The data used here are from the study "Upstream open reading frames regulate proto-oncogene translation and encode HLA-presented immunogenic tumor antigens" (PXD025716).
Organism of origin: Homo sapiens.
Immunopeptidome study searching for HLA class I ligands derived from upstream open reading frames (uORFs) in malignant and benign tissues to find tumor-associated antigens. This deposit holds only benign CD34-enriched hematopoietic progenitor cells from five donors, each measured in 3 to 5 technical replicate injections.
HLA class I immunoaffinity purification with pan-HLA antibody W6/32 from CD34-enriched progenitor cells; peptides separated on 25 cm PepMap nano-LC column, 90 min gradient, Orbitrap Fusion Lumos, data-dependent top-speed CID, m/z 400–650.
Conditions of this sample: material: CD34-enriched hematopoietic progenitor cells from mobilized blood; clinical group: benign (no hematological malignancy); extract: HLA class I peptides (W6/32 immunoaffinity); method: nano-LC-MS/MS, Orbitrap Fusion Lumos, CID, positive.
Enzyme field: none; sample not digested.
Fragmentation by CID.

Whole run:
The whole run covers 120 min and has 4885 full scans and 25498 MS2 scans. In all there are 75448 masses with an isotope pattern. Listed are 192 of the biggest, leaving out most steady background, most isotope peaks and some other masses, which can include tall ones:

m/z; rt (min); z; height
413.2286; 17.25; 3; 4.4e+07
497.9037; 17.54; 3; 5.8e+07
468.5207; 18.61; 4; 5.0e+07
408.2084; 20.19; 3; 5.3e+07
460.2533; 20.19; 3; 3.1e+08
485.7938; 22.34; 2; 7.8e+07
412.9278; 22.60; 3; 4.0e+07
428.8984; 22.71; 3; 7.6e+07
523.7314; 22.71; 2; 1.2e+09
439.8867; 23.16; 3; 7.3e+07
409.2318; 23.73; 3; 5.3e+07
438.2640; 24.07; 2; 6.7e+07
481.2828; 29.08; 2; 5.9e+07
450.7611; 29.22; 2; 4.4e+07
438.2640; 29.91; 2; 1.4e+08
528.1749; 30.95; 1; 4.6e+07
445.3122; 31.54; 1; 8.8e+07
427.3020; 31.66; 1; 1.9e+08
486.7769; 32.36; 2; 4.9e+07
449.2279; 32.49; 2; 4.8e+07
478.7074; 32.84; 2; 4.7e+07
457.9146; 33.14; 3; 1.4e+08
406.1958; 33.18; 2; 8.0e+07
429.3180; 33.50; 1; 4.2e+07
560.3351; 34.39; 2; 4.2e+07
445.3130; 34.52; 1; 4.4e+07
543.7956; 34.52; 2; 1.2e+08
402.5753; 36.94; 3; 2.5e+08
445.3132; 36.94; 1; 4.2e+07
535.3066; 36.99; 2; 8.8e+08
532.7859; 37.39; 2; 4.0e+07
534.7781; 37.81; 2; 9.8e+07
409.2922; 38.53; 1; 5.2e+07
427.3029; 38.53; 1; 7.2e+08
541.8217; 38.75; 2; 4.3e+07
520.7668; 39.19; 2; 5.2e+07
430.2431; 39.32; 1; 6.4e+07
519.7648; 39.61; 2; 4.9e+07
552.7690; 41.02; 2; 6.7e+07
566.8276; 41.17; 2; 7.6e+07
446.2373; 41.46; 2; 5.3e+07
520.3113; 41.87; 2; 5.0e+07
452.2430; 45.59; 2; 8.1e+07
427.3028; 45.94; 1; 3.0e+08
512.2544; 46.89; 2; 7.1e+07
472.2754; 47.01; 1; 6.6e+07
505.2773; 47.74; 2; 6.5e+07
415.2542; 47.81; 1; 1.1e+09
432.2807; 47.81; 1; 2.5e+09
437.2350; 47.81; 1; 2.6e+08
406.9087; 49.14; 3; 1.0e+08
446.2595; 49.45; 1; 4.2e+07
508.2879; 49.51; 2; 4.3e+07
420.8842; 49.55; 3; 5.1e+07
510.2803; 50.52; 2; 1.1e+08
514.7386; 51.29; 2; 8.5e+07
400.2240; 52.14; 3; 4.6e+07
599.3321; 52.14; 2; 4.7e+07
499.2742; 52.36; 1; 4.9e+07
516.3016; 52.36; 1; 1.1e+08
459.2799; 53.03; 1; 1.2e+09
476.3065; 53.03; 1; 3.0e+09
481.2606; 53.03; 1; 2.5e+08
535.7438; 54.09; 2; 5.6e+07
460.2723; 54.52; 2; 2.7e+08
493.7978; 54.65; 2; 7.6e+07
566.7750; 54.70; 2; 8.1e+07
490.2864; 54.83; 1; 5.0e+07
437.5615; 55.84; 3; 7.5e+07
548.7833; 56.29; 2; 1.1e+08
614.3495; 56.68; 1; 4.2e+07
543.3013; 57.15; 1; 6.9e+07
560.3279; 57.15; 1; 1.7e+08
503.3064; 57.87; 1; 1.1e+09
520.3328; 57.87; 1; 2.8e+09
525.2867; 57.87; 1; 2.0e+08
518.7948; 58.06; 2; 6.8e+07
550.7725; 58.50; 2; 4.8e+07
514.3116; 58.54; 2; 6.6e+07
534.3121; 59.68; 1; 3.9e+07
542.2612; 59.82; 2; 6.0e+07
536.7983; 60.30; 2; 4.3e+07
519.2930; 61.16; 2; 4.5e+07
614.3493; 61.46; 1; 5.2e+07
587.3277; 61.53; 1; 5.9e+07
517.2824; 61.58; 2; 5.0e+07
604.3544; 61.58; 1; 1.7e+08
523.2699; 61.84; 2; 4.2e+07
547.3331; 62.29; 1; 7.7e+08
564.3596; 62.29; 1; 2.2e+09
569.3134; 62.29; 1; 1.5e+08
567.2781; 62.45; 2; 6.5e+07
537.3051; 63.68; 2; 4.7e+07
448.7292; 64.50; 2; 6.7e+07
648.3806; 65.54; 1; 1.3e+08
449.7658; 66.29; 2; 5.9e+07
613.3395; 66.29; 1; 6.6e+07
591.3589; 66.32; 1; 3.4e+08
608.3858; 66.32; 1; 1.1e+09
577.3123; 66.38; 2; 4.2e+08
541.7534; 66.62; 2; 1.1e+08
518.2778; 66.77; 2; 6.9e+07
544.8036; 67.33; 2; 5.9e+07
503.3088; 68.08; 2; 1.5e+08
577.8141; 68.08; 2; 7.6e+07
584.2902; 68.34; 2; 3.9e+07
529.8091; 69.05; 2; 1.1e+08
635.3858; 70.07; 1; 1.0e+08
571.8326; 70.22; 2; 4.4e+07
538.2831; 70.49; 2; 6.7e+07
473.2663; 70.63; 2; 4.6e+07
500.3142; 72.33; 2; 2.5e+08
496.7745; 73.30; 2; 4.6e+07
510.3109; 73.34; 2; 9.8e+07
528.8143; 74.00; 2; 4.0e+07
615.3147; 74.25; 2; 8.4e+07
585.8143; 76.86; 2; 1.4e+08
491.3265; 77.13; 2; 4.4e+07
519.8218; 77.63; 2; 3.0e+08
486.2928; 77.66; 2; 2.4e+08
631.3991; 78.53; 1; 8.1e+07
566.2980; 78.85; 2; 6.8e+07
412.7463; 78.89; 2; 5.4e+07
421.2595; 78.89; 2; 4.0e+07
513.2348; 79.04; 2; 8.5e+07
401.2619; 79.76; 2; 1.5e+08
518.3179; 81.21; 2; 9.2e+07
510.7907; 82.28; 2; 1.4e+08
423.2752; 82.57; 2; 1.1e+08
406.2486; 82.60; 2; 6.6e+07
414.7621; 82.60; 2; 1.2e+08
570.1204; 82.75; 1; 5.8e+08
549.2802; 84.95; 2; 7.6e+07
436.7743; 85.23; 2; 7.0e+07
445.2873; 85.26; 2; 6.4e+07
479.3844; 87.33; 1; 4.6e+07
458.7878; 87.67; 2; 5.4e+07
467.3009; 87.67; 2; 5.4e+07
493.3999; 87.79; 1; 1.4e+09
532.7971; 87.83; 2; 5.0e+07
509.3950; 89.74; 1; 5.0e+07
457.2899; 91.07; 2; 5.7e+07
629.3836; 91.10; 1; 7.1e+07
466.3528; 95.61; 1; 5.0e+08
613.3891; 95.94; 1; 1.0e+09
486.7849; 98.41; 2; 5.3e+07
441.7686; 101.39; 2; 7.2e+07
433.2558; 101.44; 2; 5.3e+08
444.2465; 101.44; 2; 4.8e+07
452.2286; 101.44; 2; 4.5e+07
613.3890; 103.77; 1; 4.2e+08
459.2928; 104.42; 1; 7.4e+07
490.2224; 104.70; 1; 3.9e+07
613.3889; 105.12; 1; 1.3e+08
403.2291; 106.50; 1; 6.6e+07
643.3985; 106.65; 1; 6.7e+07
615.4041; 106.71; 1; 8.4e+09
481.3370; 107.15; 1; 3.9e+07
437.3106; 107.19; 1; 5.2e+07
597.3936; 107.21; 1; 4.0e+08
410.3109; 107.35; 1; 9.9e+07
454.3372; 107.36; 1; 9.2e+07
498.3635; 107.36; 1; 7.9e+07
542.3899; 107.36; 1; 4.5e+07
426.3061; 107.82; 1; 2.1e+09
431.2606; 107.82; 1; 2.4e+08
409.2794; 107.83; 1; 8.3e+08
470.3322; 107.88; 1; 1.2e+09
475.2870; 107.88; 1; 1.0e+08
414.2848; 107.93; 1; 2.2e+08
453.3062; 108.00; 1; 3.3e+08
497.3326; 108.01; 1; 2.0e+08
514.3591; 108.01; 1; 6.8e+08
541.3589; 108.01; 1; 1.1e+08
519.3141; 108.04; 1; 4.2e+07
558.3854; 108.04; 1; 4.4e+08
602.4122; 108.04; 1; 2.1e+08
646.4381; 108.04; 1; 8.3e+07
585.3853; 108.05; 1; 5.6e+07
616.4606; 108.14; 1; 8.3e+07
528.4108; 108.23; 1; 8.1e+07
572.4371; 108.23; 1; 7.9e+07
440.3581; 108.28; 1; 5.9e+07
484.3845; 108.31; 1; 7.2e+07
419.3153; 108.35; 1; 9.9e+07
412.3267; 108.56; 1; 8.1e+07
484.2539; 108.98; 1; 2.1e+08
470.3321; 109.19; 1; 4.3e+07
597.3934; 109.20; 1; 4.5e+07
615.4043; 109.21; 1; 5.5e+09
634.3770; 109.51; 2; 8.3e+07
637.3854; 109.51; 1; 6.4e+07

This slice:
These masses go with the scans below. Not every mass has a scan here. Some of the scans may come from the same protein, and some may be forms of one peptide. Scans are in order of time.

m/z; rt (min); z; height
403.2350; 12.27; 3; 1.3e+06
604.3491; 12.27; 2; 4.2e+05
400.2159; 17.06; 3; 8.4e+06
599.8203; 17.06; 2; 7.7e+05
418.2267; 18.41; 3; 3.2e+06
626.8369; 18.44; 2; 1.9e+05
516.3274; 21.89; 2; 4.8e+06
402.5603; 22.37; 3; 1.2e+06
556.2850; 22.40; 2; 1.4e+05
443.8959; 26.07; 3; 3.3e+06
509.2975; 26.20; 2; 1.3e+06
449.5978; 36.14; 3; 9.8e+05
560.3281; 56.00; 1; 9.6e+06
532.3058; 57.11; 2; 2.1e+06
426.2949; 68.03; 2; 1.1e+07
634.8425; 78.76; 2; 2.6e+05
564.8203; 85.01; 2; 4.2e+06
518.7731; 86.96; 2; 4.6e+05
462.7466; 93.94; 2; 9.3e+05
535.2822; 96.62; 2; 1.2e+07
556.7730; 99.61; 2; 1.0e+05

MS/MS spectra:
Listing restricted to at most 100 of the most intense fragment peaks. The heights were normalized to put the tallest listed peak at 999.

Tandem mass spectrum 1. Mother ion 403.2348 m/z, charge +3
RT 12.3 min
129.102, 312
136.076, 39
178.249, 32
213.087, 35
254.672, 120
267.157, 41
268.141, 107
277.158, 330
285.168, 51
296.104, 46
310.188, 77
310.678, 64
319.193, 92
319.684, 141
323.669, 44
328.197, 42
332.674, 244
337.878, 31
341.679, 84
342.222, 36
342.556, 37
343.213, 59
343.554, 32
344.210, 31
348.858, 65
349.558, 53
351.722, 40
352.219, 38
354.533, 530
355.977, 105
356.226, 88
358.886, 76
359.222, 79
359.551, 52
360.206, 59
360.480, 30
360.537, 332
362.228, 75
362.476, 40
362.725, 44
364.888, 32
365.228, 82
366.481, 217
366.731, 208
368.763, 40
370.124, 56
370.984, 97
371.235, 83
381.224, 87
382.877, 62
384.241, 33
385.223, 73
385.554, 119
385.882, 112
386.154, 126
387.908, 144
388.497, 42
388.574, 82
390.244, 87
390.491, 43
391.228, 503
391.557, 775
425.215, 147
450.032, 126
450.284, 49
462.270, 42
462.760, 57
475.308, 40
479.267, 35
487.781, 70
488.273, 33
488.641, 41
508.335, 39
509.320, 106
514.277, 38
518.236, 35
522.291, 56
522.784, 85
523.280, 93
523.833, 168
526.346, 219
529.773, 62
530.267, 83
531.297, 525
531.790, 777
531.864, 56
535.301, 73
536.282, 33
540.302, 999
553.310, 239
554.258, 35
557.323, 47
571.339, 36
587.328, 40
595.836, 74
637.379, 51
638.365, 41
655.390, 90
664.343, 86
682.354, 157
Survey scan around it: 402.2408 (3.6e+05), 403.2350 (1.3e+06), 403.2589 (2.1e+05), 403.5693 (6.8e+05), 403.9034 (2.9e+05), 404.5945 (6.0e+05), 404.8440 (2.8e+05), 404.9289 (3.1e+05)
Peptide call: QRLKEYRSK - near certain, 99%
Protein: Large ribosomal subunit protein eL13 (RPL13, P26373)
Fragment annotation: 129.102 -> y1-H2O; 136.076 -> imm. Y; 254.672 -> b4-H2O++; 267.157 -> b2-H2O; 268.141 -> b2-NH3; 277.158 -> y4++; 285.168 -> b2; 319.193 -> b5-H2O++; 319.684 -> b5-NH3++; 328.197 -> b5++; 332.674 -> y5-H2O++; 341.679 -> y5++; 381.224 -> b3-NH3; 390.244 -> y3; 462.270 -> y7++; 479.267 -> b7-NH3++; 487.781 -> b7++; 508.335 -> b4-H2O; 509.320 -> b4-NH3; 522.291 -> b8-H2O++; 522.784 -> b8-NH3++; 526.346 -> b4; 531.297 -> b8++; 535.301 -> y4-H2O; 536.282 -> y4-NH3; 553.310 -> y4; 637.379 -> b5-H2O; 638.365 -> b5-NH3; 655.390 -> b5; 664.343 -> y5-H2O; 682.354 -> y5

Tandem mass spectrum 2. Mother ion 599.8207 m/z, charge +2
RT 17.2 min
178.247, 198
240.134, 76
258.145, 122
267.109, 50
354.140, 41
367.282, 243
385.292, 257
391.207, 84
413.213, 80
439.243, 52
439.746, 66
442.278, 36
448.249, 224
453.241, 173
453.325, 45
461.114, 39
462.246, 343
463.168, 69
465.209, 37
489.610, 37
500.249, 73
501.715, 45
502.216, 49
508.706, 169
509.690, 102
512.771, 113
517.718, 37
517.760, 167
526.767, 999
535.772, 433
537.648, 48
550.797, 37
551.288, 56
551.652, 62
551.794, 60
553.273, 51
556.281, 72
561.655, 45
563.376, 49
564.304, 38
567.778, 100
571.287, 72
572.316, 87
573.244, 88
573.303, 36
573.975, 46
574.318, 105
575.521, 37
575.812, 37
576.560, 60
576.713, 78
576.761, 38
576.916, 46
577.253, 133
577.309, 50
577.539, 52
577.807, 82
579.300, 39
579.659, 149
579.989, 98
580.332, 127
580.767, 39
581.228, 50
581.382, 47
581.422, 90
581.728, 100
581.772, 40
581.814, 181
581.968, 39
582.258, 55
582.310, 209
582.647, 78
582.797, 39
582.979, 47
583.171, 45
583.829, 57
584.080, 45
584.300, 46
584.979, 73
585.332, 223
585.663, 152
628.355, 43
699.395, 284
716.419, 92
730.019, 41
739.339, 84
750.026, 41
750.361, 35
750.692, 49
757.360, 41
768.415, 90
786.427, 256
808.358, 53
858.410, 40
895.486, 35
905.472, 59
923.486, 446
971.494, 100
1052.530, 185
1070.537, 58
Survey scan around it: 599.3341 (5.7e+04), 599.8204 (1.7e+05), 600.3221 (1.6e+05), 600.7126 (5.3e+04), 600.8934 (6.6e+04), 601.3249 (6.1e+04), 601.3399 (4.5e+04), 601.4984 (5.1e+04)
Peptide call: ARLTWASHEK - near certain, 99%
Protein: Protein S100-A9 (S100A9, P06702)
Fragment annotation: 258.145 -> y2-H2O; 354.140 -> int SHE; 413.213 -> y3; 442.278 -> b4; 453.241 -> b8-H2O++; 462.246 -> b8++; 500.249 -> y4; 517.760 -> b9-H2O++; 526.767 -> b9++; 553.273 -> y5-H2O; 564.304 -> y9++; 571.287 -> y5; 628.355 -> b5; 699.395 -> b6; 757.360 -> y6; 768.415 -> b7-H2O; 786.427 -> b7; 858.410 -> y7; 895.486 -> a8; 905.472 -> b8-H2O; 923.486 -> b8; 971.494 -> y8; 1052.530 -> b9

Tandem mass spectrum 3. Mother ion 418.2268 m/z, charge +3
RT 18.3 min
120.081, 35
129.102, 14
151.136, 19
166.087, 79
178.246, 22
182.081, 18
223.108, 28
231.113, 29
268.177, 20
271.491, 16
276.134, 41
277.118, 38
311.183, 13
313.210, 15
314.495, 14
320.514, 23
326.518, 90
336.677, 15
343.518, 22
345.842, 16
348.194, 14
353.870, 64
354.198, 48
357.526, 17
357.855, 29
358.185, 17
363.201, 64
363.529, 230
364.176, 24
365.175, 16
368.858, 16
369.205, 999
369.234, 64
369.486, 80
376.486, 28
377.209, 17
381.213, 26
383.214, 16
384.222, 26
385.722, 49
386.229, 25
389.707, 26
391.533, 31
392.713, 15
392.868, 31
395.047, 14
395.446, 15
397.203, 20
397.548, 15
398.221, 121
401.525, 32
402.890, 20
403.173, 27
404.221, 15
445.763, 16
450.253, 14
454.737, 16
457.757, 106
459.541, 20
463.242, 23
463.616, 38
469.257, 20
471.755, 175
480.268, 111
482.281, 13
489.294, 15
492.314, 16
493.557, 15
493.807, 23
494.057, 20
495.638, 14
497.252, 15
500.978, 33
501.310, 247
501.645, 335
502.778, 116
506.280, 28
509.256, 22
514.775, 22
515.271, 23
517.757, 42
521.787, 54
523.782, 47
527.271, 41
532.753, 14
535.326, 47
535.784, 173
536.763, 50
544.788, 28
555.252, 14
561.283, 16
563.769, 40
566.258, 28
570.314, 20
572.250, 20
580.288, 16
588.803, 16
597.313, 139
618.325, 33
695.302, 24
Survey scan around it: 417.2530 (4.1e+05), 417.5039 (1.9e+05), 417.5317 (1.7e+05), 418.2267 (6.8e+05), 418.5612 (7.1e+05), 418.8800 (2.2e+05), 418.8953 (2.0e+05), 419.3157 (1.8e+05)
Peptide call: RRSQQRFQF - near certain, 98%
Protein: Serine/threonine-protein kinase N2 (PKN2, Q16513)
Fragment annotation: 120.081 -> imm. F; 166.087 -> y1; 276.134 -> y2-H2O; 277.118 -> y2-NH3; 313.210 -> b2; 383.214 -> b3-NH3; 398.221 -> b6-NH3++; 471.755 -> b7-NH3++; 480.268 -> b7++; 535.784 -> b8-NH3++; 580.288 -> y4-NH3; 597.313 -> y4

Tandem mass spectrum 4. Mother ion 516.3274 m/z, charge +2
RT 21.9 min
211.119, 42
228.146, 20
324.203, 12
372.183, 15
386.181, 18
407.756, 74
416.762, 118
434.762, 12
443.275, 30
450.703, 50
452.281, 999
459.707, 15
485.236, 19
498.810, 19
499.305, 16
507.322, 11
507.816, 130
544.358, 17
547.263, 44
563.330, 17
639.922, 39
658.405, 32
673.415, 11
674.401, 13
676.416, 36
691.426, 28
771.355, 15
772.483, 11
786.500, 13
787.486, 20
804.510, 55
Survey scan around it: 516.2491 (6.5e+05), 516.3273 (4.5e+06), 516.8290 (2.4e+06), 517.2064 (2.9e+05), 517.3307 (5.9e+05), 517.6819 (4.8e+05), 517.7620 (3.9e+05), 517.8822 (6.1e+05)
Peptide call: ARLFGIRAK - near certain, 99%
Protein: Large ribosomal subunit protein eL13 (RPL13, P26373)
Fragment annotation: 211.119 -> b2-NH3; 228.146 -> b2; 324.203 -> b3-NH3; 407.756 -> b7++; 434.762 -> b8-NH3++; 443.275 -> b8++; 507.322 -> precursor-H2O++; 507.816 -> precursor-NH3++; 544.358 -> y5; 658.405 -> b6; 674.401 -> y6-NH3; 691.426 -> y6; 787.486 -> y7-NH3; 804.510 -> y7

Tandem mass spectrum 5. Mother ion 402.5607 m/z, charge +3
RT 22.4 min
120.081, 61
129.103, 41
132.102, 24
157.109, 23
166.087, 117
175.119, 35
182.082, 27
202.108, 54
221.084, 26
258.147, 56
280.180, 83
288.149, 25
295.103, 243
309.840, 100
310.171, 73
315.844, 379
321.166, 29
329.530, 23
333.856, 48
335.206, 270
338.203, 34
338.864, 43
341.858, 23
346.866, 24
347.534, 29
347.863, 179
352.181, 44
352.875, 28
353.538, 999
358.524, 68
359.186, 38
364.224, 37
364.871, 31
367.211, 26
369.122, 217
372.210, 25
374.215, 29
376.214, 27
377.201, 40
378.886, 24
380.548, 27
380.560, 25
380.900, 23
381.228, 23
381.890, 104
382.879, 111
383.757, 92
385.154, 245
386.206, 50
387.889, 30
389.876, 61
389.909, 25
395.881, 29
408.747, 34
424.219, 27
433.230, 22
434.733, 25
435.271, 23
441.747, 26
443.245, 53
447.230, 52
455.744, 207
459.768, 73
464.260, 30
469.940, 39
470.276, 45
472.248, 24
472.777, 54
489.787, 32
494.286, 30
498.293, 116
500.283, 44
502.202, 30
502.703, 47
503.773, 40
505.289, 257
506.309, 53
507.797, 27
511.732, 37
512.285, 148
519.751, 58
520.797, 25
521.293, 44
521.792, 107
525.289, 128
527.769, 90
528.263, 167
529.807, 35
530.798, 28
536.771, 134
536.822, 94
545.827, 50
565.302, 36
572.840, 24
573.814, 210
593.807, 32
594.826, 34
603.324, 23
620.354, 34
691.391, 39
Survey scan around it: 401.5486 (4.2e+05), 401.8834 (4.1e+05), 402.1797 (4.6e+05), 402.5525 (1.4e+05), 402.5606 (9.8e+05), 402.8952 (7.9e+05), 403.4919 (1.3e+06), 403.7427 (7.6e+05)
Peptide call: RMARANARLF - near certain, 99%
Protein: Large ribosomal subunit protein eL13 (RPL13, P26373)
Fragment annotation: 120.081 -> imm. F; 166.087 -> y1; 258.147 -> b4++; 288.149 -> b2; 359.186 -> b3; 377.201 -> b7-H2O++; 386.206 -> b7++; 435.271 -> y3; 455.744 -> b8-NH3++; 459.768 -> y8++; 464.260 -> b8++; 506.309 -> y4; 512.285 -> b9-NH3++; 520.797 -> b9++; 525.289 -> y9++; 603.324 -> y5-NH3; 620.354 -> y5; 691.391 -> y6

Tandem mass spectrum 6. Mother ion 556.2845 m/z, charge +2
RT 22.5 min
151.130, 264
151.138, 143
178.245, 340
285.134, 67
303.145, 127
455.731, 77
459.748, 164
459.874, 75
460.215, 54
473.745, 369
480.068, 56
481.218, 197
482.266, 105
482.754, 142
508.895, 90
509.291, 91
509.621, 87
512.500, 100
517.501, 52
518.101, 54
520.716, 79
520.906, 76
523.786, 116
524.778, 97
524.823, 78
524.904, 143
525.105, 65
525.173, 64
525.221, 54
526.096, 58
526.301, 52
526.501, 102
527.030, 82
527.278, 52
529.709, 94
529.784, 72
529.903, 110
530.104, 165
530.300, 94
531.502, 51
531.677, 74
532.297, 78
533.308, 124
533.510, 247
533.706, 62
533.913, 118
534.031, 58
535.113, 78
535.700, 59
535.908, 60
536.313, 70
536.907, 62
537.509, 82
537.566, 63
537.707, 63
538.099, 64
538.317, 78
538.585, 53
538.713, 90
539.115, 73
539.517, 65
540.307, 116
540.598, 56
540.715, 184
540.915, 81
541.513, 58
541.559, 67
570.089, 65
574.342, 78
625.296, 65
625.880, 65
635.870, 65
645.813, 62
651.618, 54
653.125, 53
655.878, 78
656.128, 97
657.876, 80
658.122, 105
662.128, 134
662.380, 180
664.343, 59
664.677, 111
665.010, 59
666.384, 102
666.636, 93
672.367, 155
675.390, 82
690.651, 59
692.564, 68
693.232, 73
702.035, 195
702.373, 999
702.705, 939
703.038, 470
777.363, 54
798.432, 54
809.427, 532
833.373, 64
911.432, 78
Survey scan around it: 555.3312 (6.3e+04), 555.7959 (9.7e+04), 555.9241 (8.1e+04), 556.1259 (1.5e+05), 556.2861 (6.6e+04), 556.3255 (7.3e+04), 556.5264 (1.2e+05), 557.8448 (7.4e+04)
Peptide call: not identified

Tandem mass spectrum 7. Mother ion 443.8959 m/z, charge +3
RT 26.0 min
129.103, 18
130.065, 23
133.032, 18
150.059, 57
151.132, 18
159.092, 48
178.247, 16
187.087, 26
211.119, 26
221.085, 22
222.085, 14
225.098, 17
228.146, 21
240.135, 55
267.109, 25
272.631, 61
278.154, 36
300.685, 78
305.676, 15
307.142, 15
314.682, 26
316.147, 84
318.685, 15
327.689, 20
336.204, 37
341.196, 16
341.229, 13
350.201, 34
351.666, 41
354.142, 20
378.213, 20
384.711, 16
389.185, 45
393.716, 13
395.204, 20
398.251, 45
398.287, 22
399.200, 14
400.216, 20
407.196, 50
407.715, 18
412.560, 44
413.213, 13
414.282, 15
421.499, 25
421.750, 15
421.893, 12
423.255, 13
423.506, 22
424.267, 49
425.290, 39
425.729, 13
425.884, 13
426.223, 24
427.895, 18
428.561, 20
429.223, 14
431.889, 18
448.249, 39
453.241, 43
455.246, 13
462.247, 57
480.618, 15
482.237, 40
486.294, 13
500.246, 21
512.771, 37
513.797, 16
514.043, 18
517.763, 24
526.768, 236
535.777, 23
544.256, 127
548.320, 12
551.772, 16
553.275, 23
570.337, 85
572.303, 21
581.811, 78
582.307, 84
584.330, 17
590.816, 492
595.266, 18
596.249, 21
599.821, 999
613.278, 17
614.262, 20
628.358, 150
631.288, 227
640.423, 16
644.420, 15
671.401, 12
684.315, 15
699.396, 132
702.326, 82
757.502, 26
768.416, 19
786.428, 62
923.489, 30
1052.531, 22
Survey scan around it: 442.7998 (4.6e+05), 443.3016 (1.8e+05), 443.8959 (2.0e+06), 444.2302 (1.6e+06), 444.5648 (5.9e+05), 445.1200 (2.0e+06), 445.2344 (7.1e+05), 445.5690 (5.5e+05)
Relative to scan 2, the neutral mass is about 131.04 Da heavier. The peaks in common include scan 2's b5, b6, b7, b8, b8++, b9 and b9++. Shifted by that mass: scan 2's y3 to 544.256 (y4 here), y4 to 631.288 (y5 here), y5 to 702.326 (y6 here).
Peptide call: ARLTWASHEKM - near certain, 99%
Protein: Protein S100-A9 (S100A9, P06702)
Fragment annotation: 150.059 -> y1; 159.092 -> imm. W; 211.119 -> b2-NH3; 225.098 -> int SH; 228.146 -> b2; 267.109 -> int HE; 272.631 -> y4++; 278.154 -> y2; 305.676 -> b5-H2O++; 307.142 -> y5-H2O++; 314.682 -> b5++; 316.147 -> y5++; 341.196 -> b6-H2O++; 341.229 -> b3; 350.201 -> b6++; 351.666 -> y6++; 354.142 -> int SHE; 384.711 -> b7-H2O++; 389.185 -> y3-H2O; 393.716 -> b7++; 395.204 -> int HEK; 407.196 -> y3; 424.267 -> b4-H2O; 453.241 -> b8-H2O++; 462.247 -> b8++; 482.237 -> int SHEK; 517.763 -> b9-H2O++; 526.768 -> b9++; 544.256 -> y4; 551.772 -> y9++; 581.811 -> b10-H2O++; 582.307 -> b10-NH3++; 590.816 -> b10++; 613.278 -> y5-H2O; 614.262 -> y5-NH3; 628.358 -> b5; 631.288 -> y5; 671.401 -> a6; 684.315 -> y6-H2O; 699.396 -> b6; 702.326 -> y6; 768.416 -> b7-H2O; 786.428 -> b7; 923.489 -> b8; 1052.531 -> b9

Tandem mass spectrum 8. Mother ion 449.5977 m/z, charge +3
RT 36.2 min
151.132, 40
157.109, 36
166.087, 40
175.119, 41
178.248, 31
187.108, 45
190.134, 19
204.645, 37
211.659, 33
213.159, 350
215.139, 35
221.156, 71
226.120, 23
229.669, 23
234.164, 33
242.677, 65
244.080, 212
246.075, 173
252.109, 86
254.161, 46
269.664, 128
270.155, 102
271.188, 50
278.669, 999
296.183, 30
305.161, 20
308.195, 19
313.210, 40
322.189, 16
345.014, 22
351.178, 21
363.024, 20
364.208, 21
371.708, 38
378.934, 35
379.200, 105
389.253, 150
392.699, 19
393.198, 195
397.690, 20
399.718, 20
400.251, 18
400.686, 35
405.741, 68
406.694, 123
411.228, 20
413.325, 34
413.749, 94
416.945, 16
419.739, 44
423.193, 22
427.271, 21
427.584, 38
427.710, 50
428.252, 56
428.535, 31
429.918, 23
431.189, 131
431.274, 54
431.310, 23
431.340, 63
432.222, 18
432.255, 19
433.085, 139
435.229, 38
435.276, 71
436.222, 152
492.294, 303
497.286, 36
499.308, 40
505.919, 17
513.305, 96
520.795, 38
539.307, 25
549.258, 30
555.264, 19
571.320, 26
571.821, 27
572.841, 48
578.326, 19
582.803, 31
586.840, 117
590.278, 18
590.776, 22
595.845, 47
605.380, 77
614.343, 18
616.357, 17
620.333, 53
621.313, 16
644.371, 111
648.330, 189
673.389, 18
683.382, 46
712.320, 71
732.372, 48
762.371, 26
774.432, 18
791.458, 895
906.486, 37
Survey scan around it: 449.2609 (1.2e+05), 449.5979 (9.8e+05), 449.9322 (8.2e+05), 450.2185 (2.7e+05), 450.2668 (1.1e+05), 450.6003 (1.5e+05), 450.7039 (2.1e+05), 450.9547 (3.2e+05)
Peptide call: RRKDWIGIFR - near certain, 99%
Protein: Calcium-binding and coiled-coil domain-containing protein 2 (CALCOCO2, Q13137)
Fragment annotation: 157.109 -> b2++; 175.119 -> y1; 221.156 -> b3++; 269.664 -> b4-H2O++; 270.155 -> b4-NH3++; 278.669 -> b4++; 296.183 -> b2-NH3; 305.161 -> y2-NH3; 313.210 -> b2; 322.189 -> y2; 371.708 -> b5++; 419.739 -> b6-NH3++; 428.252 -> b6++; 435.276 -> y3; 492.294 -> y4; 513.305 -> b8++; 539.307 -> b4-NH3; 578.326 -> b9-NH3++; 586.840 -> b9++; 595.845 -> y9++; 605.380 -> y5; 774.432 -> y6-NH3; 791.458 -> y6; 906.486 -> y7

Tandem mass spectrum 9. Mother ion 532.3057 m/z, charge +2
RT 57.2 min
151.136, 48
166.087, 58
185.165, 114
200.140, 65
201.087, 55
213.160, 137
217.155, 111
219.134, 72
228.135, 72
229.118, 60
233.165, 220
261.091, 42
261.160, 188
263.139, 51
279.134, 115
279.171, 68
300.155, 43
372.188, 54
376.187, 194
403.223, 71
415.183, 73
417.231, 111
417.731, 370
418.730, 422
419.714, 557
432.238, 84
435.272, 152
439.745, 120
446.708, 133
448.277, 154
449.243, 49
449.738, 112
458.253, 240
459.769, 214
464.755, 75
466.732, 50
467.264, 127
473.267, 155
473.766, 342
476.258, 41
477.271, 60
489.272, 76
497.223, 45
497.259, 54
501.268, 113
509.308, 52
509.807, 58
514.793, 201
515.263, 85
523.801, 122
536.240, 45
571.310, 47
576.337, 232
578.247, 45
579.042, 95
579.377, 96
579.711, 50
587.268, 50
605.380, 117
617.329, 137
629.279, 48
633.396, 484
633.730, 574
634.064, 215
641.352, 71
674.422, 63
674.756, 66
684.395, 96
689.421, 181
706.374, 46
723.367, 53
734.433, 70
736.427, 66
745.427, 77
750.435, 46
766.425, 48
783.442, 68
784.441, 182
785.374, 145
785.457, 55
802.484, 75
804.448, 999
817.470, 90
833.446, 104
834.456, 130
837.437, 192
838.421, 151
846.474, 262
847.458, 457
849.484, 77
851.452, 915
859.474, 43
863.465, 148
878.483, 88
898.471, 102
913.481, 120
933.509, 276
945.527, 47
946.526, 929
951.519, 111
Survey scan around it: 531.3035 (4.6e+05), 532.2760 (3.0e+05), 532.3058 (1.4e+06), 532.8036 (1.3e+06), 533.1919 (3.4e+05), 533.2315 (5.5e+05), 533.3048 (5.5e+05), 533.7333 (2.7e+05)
Peptide call: VLDDKLYVV - near certain, 99%
Protein: Kelch-like protein 5 (KLHL5, Q96PQ7)
Fragment annotation: 185.165 -> a2; 213.160 -> b2; 217.155 -> y2; 473.766 -> b8++; 571.310 -> b5; 684.395 -> b6; 736.427 -> y6; 833.446 -> y7-H2O; 847.458 -> b7; 851.452 -> y7; 946.526 -> b8

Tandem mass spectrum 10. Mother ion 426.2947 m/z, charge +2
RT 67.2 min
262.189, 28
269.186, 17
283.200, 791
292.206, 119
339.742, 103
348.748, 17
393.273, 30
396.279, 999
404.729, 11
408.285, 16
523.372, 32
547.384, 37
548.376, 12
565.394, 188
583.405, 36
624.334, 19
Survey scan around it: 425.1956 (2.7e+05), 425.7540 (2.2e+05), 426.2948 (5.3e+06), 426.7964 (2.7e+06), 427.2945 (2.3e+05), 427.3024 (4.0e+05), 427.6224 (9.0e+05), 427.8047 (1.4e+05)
Peptide call: no confident match

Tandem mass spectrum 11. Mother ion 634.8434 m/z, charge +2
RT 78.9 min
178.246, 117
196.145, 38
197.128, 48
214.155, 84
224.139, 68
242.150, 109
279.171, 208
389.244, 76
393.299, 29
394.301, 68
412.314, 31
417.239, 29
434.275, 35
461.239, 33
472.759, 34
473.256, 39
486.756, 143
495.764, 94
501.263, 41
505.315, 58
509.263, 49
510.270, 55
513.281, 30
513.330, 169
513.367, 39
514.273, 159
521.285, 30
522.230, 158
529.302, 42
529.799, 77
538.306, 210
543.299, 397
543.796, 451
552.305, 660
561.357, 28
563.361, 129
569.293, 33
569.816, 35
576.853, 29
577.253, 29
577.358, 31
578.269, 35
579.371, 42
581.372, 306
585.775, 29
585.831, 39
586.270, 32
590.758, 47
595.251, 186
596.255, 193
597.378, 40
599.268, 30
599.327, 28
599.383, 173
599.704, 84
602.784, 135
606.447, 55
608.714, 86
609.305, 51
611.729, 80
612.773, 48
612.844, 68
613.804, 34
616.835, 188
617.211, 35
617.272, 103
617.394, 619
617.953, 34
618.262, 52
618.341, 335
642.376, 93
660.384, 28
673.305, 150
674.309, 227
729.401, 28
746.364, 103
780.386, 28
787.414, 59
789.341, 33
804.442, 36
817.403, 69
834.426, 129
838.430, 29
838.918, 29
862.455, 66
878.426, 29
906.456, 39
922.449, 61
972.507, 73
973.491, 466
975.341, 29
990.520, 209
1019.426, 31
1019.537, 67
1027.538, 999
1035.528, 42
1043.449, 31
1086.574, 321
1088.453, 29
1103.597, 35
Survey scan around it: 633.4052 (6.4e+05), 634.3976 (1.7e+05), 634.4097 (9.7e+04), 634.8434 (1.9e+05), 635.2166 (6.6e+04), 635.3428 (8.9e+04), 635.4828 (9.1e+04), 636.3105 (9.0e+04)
Peptide call: QLPLAHSGWLF - near certain, 99%
Protein: DNA-directed RNA polymerase III subunit RPC4 (POLR3D, P05423)
Fragment annotation: 214.155 -> a2; 224.139 -> b2-H2O; 242.150 -> b2; 279.171 -> y2; 434.275 -> b4-H2O; 486.756 -> b9-H2O++; 495.764 -> b9++; 505.315 -> b5-H2O; 514.273 -> y9++; 543.299 -> b10-H2O++; 543.796 -> b10-NH3++; 552.305 -> b10++; 609.305 -> y5; 642.376 -> b6-H2O; 660.384 -> b6; 729.401 -> b7-H2O; 746.364 -> y6; 787.414 -> b8-NH3; 804.442 -> b8; 817.403 -> y7; 972.507 -> b9-H2O; 973.491 -> b9-NH3; 990.520 -> b9; 1027.538 -> y9; 1086.574 -> b10-NH3; 1103.597 -> b10

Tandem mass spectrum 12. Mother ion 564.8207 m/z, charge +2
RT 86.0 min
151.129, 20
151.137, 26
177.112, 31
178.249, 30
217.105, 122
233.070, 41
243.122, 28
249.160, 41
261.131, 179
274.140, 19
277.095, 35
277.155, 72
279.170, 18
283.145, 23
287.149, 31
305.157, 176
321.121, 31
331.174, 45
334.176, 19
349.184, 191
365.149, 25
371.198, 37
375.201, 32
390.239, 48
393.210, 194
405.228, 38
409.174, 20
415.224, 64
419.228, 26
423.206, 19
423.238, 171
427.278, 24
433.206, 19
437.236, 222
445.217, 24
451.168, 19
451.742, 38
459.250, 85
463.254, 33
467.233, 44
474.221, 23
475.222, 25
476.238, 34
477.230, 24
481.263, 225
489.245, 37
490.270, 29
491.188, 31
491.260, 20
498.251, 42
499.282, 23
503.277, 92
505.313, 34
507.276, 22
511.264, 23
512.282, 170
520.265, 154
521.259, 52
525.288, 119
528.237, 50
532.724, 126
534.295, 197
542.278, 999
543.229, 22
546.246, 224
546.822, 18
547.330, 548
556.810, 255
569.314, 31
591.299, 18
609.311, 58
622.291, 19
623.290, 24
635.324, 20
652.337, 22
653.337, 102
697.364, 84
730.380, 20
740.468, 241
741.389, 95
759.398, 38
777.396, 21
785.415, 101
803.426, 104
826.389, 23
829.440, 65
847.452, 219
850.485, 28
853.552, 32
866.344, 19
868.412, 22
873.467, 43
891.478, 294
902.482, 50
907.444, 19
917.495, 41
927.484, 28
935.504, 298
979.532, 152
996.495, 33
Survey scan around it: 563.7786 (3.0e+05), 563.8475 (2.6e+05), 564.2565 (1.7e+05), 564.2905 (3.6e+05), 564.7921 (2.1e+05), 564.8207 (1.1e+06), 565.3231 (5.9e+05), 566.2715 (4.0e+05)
Peptide call: YLIDVFVFL - long shot, 30% / YLLDVFVFL - long shot, 30% / none of these - toss-up, 40%
I/L variants: identical fragment masses.
Protein: UDP-glucuronosyltransferase 3A1 (UGT3A1, Q6NUS8) (or a close relative), if the peptide is right
Fragment annotation, assuming the first: 249.160 -> a2; 277.155 -> b2; 279.170 -> y2; 390.239 -> b3; 850.485 -> b7; 979.532 -> b8-H2O

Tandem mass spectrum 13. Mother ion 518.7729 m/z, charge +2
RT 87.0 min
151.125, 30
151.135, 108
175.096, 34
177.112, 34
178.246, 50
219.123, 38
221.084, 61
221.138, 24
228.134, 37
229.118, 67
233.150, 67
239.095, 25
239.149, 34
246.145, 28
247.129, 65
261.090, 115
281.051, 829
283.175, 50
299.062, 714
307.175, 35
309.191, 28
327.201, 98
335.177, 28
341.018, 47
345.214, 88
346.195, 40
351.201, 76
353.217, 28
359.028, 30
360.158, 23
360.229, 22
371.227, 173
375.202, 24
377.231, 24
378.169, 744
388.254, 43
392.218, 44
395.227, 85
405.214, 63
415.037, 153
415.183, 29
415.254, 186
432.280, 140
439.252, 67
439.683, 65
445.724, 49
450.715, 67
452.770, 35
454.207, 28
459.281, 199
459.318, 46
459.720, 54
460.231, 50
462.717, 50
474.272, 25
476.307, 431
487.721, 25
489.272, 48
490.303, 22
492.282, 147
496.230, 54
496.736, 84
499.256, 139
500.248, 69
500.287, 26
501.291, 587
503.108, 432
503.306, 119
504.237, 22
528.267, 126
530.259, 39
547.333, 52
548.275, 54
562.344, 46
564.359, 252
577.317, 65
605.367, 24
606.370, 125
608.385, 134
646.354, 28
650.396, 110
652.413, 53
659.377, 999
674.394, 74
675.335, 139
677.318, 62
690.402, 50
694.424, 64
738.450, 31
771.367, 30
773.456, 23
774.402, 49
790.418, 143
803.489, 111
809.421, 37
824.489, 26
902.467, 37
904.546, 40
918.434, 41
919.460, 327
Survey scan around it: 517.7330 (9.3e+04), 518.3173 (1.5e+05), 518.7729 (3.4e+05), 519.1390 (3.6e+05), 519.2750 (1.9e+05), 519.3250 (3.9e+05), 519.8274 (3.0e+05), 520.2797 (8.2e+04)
Peptide call: LVFEGIMEV - near certain, 99%
Protein: A-kinase anchor protein 11 (AKAP11, Q9UKA4)
Fragment annotation: 229.118 -> y2-H2O; 247.129 -> y2; 360.158 -> y3-H2O; 360.229 -> b3; 378.169 -> y3; 489.272 -> b4; 530.259 -> y5-H2O; 548.275 -> y5; 659.377 -> b6; 677.318 -> y6; 790.418 -> b7; 919.460 -> b8

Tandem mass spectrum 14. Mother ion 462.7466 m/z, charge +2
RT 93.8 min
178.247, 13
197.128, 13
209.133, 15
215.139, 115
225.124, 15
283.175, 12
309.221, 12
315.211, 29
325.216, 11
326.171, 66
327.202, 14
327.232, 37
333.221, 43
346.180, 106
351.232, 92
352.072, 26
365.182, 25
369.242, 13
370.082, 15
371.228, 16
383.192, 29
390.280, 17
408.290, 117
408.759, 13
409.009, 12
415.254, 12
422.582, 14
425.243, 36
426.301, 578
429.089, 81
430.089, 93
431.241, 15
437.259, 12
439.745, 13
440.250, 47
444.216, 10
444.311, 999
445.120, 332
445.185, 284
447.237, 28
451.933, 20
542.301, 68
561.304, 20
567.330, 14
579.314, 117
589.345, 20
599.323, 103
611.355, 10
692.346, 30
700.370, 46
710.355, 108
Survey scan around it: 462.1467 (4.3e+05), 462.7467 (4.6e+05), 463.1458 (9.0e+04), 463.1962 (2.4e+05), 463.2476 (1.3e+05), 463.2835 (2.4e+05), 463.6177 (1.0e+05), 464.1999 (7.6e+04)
Peptide call: (-17.03)-QLTGPVMPV - near certain, 99%
Protein: Large ribosomal subunit protein eL13 (RPL13, P26373)
Fragment annotation: 197.128 -> a2; 215.139 -> y2; 225.124 -> b2; 326.171 -> b3; 346.180 -> y3; 365.182 -> b4-H2O; 383.192 -> b4; 542.301 -> y5; 561.304 -> b6-H2O; 579.314 -> b6; 599.323 -> y6; 692.346 -> b7-H2O; 700.370 -> y7; 710.355 -> b7

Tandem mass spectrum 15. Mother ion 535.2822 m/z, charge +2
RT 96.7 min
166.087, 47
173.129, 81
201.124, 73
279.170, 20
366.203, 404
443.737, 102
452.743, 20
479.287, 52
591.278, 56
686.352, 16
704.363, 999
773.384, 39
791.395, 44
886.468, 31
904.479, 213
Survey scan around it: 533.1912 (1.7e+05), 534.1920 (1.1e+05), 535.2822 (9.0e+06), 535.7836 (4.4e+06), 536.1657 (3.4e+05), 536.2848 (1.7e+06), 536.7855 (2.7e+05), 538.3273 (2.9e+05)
Peptide call: FQSDLLSIF - near certain, 98%
Protein: Bromodomain-containing protein 4 (BRD4, O60885)
Fragment annotation: 166.087 -> y1; 173.129 -> int LS-CO; 201.124 -> int LS; 279.170 -> y2; 366.203 -> y3; 479.287 -> y4; 591.278 -> b5; 686.352 -> b6-H2O; 704.363 -> b6; 773.384 -> b7-H2O; 791.395 -> b7; 886.468 -> b8-H2O; 904.479 -> b8

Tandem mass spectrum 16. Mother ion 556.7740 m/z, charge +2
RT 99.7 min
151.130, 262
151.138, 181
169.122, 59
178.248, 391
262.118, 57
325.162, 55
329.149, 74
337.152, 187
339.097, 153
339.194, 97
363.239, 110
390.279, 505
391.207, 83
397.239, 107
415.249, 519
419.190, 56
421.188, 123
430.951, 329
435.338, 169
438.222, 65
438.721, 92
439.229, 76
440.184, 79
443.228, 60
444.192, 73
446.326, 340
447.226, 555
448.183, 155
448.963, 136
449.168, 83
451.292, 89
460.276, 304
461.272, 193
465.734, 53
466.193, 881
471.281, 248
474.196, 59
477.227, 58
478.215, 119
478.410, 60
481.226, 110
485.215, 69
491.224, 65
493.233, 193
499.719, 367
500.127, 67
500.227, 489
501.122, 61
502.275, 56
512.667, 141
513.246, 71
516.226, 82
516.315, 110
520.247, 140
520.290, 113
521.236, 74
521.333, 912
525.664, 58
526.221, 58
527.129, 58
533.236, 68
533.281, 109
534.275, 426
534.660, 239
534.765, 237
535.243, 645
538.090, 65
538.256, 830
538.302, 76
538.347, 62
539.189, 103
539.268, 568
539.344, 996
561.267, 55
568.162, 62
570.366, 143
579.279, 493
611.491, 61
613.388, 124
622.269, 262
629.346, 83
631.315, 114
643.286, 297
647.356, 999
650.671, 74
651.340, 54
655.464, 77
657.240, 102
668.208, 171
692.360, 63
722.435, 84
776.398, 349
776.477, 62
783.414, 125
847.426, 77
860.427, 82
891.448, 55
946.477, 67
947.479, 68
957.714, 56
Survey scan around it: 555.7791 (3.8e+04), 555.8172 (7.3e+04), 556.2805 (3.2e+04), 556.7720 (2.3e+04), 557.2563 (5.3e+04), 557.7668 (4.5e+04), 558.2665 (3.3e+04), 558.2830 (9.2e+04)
Peptide call: SFWLLENGF - near certain, 99%
Protein: Signal recognition particle receptor subunit alpha (SRPRA, P08240)
Fragment annotation: 337.152 -> y3; 421.188 -> b3; 448.183 -> y4-H2O; 449.168 -> y4-NH3; 466.193 -> y4; 534.275 -> b4; 561.267 -> y5-H2O; 579.279 -> y5; 629.346 -> b5-H2O; 647.356 -> b5; 692.360 -> y6; 776.398 -> b6; 860.427 -> y7-H2O

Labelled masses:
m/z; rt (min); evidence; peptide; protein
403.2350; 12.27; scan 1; QRLKEYRSK; RPL13
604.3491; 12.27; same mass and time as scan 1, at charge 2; QRLKEYRSK; RPL13
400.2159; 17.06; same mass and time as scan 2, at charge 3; ARLTWASHEK; S100A9
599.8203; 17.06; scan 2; ARLTWASHEK; S100A9
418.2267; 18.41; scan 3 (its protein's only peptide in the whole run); RRSQQRFQF; PKN2 (rests on one peptide)
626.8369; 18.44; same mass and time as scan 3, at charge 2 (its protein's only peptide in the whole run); RRSQQRFQF; PKN2 (rests on one peptide)
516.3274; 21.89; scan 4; ARLFGIRAK; RPL13
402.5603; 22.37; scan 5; RMARANARLF; RPL13
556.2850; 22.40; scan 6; unlabelled; -
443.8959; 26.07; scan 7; ARLTWASHEKM; S100A9
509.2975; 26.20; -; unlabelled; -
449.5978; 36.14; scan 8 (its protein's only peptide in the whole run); RRKDWIGIFR; CALCOCO2 (rests on one peptide)
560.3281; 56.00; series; probably an ethoxylated polymer, in a series 44.026 Da apart in neutral mass; -
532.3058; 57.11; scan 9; VLDDKLYVV; KLHL5
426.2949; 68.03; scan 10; unlabelled; -
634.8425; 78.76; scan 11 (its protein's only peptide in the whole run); QLPLAHSGWLF; POLR3D (rests on one peptide)
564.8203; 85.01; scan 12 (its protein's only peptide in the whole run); YLIDVFVFL (only a guess); UGT3A1 (or a close relative), if the peptide is right (rests on one peptide)
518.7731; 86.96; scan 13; LVFEGIMEV; AKAP11
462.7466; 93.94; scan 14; (-17.03)-QLTGPVMPV; RPL13
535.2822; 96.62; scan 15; FQSDLLSIF; BRD4
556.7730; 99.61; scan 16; SFWLLENGF; SRPRA

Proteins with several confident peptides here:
- Scans 1, 4, 5 and 14: 4 peptides of Large ribosomal subunit protein eL13 (RPL13, P26373). These scans cover residues 115-123, 149-157 and 183-197 of its 211 residues.
- Scans 2 and 7: 2 peptides of Protein S100-A9 (S100A9, P06702). These scans cover residues 84-94 of its 114 residues.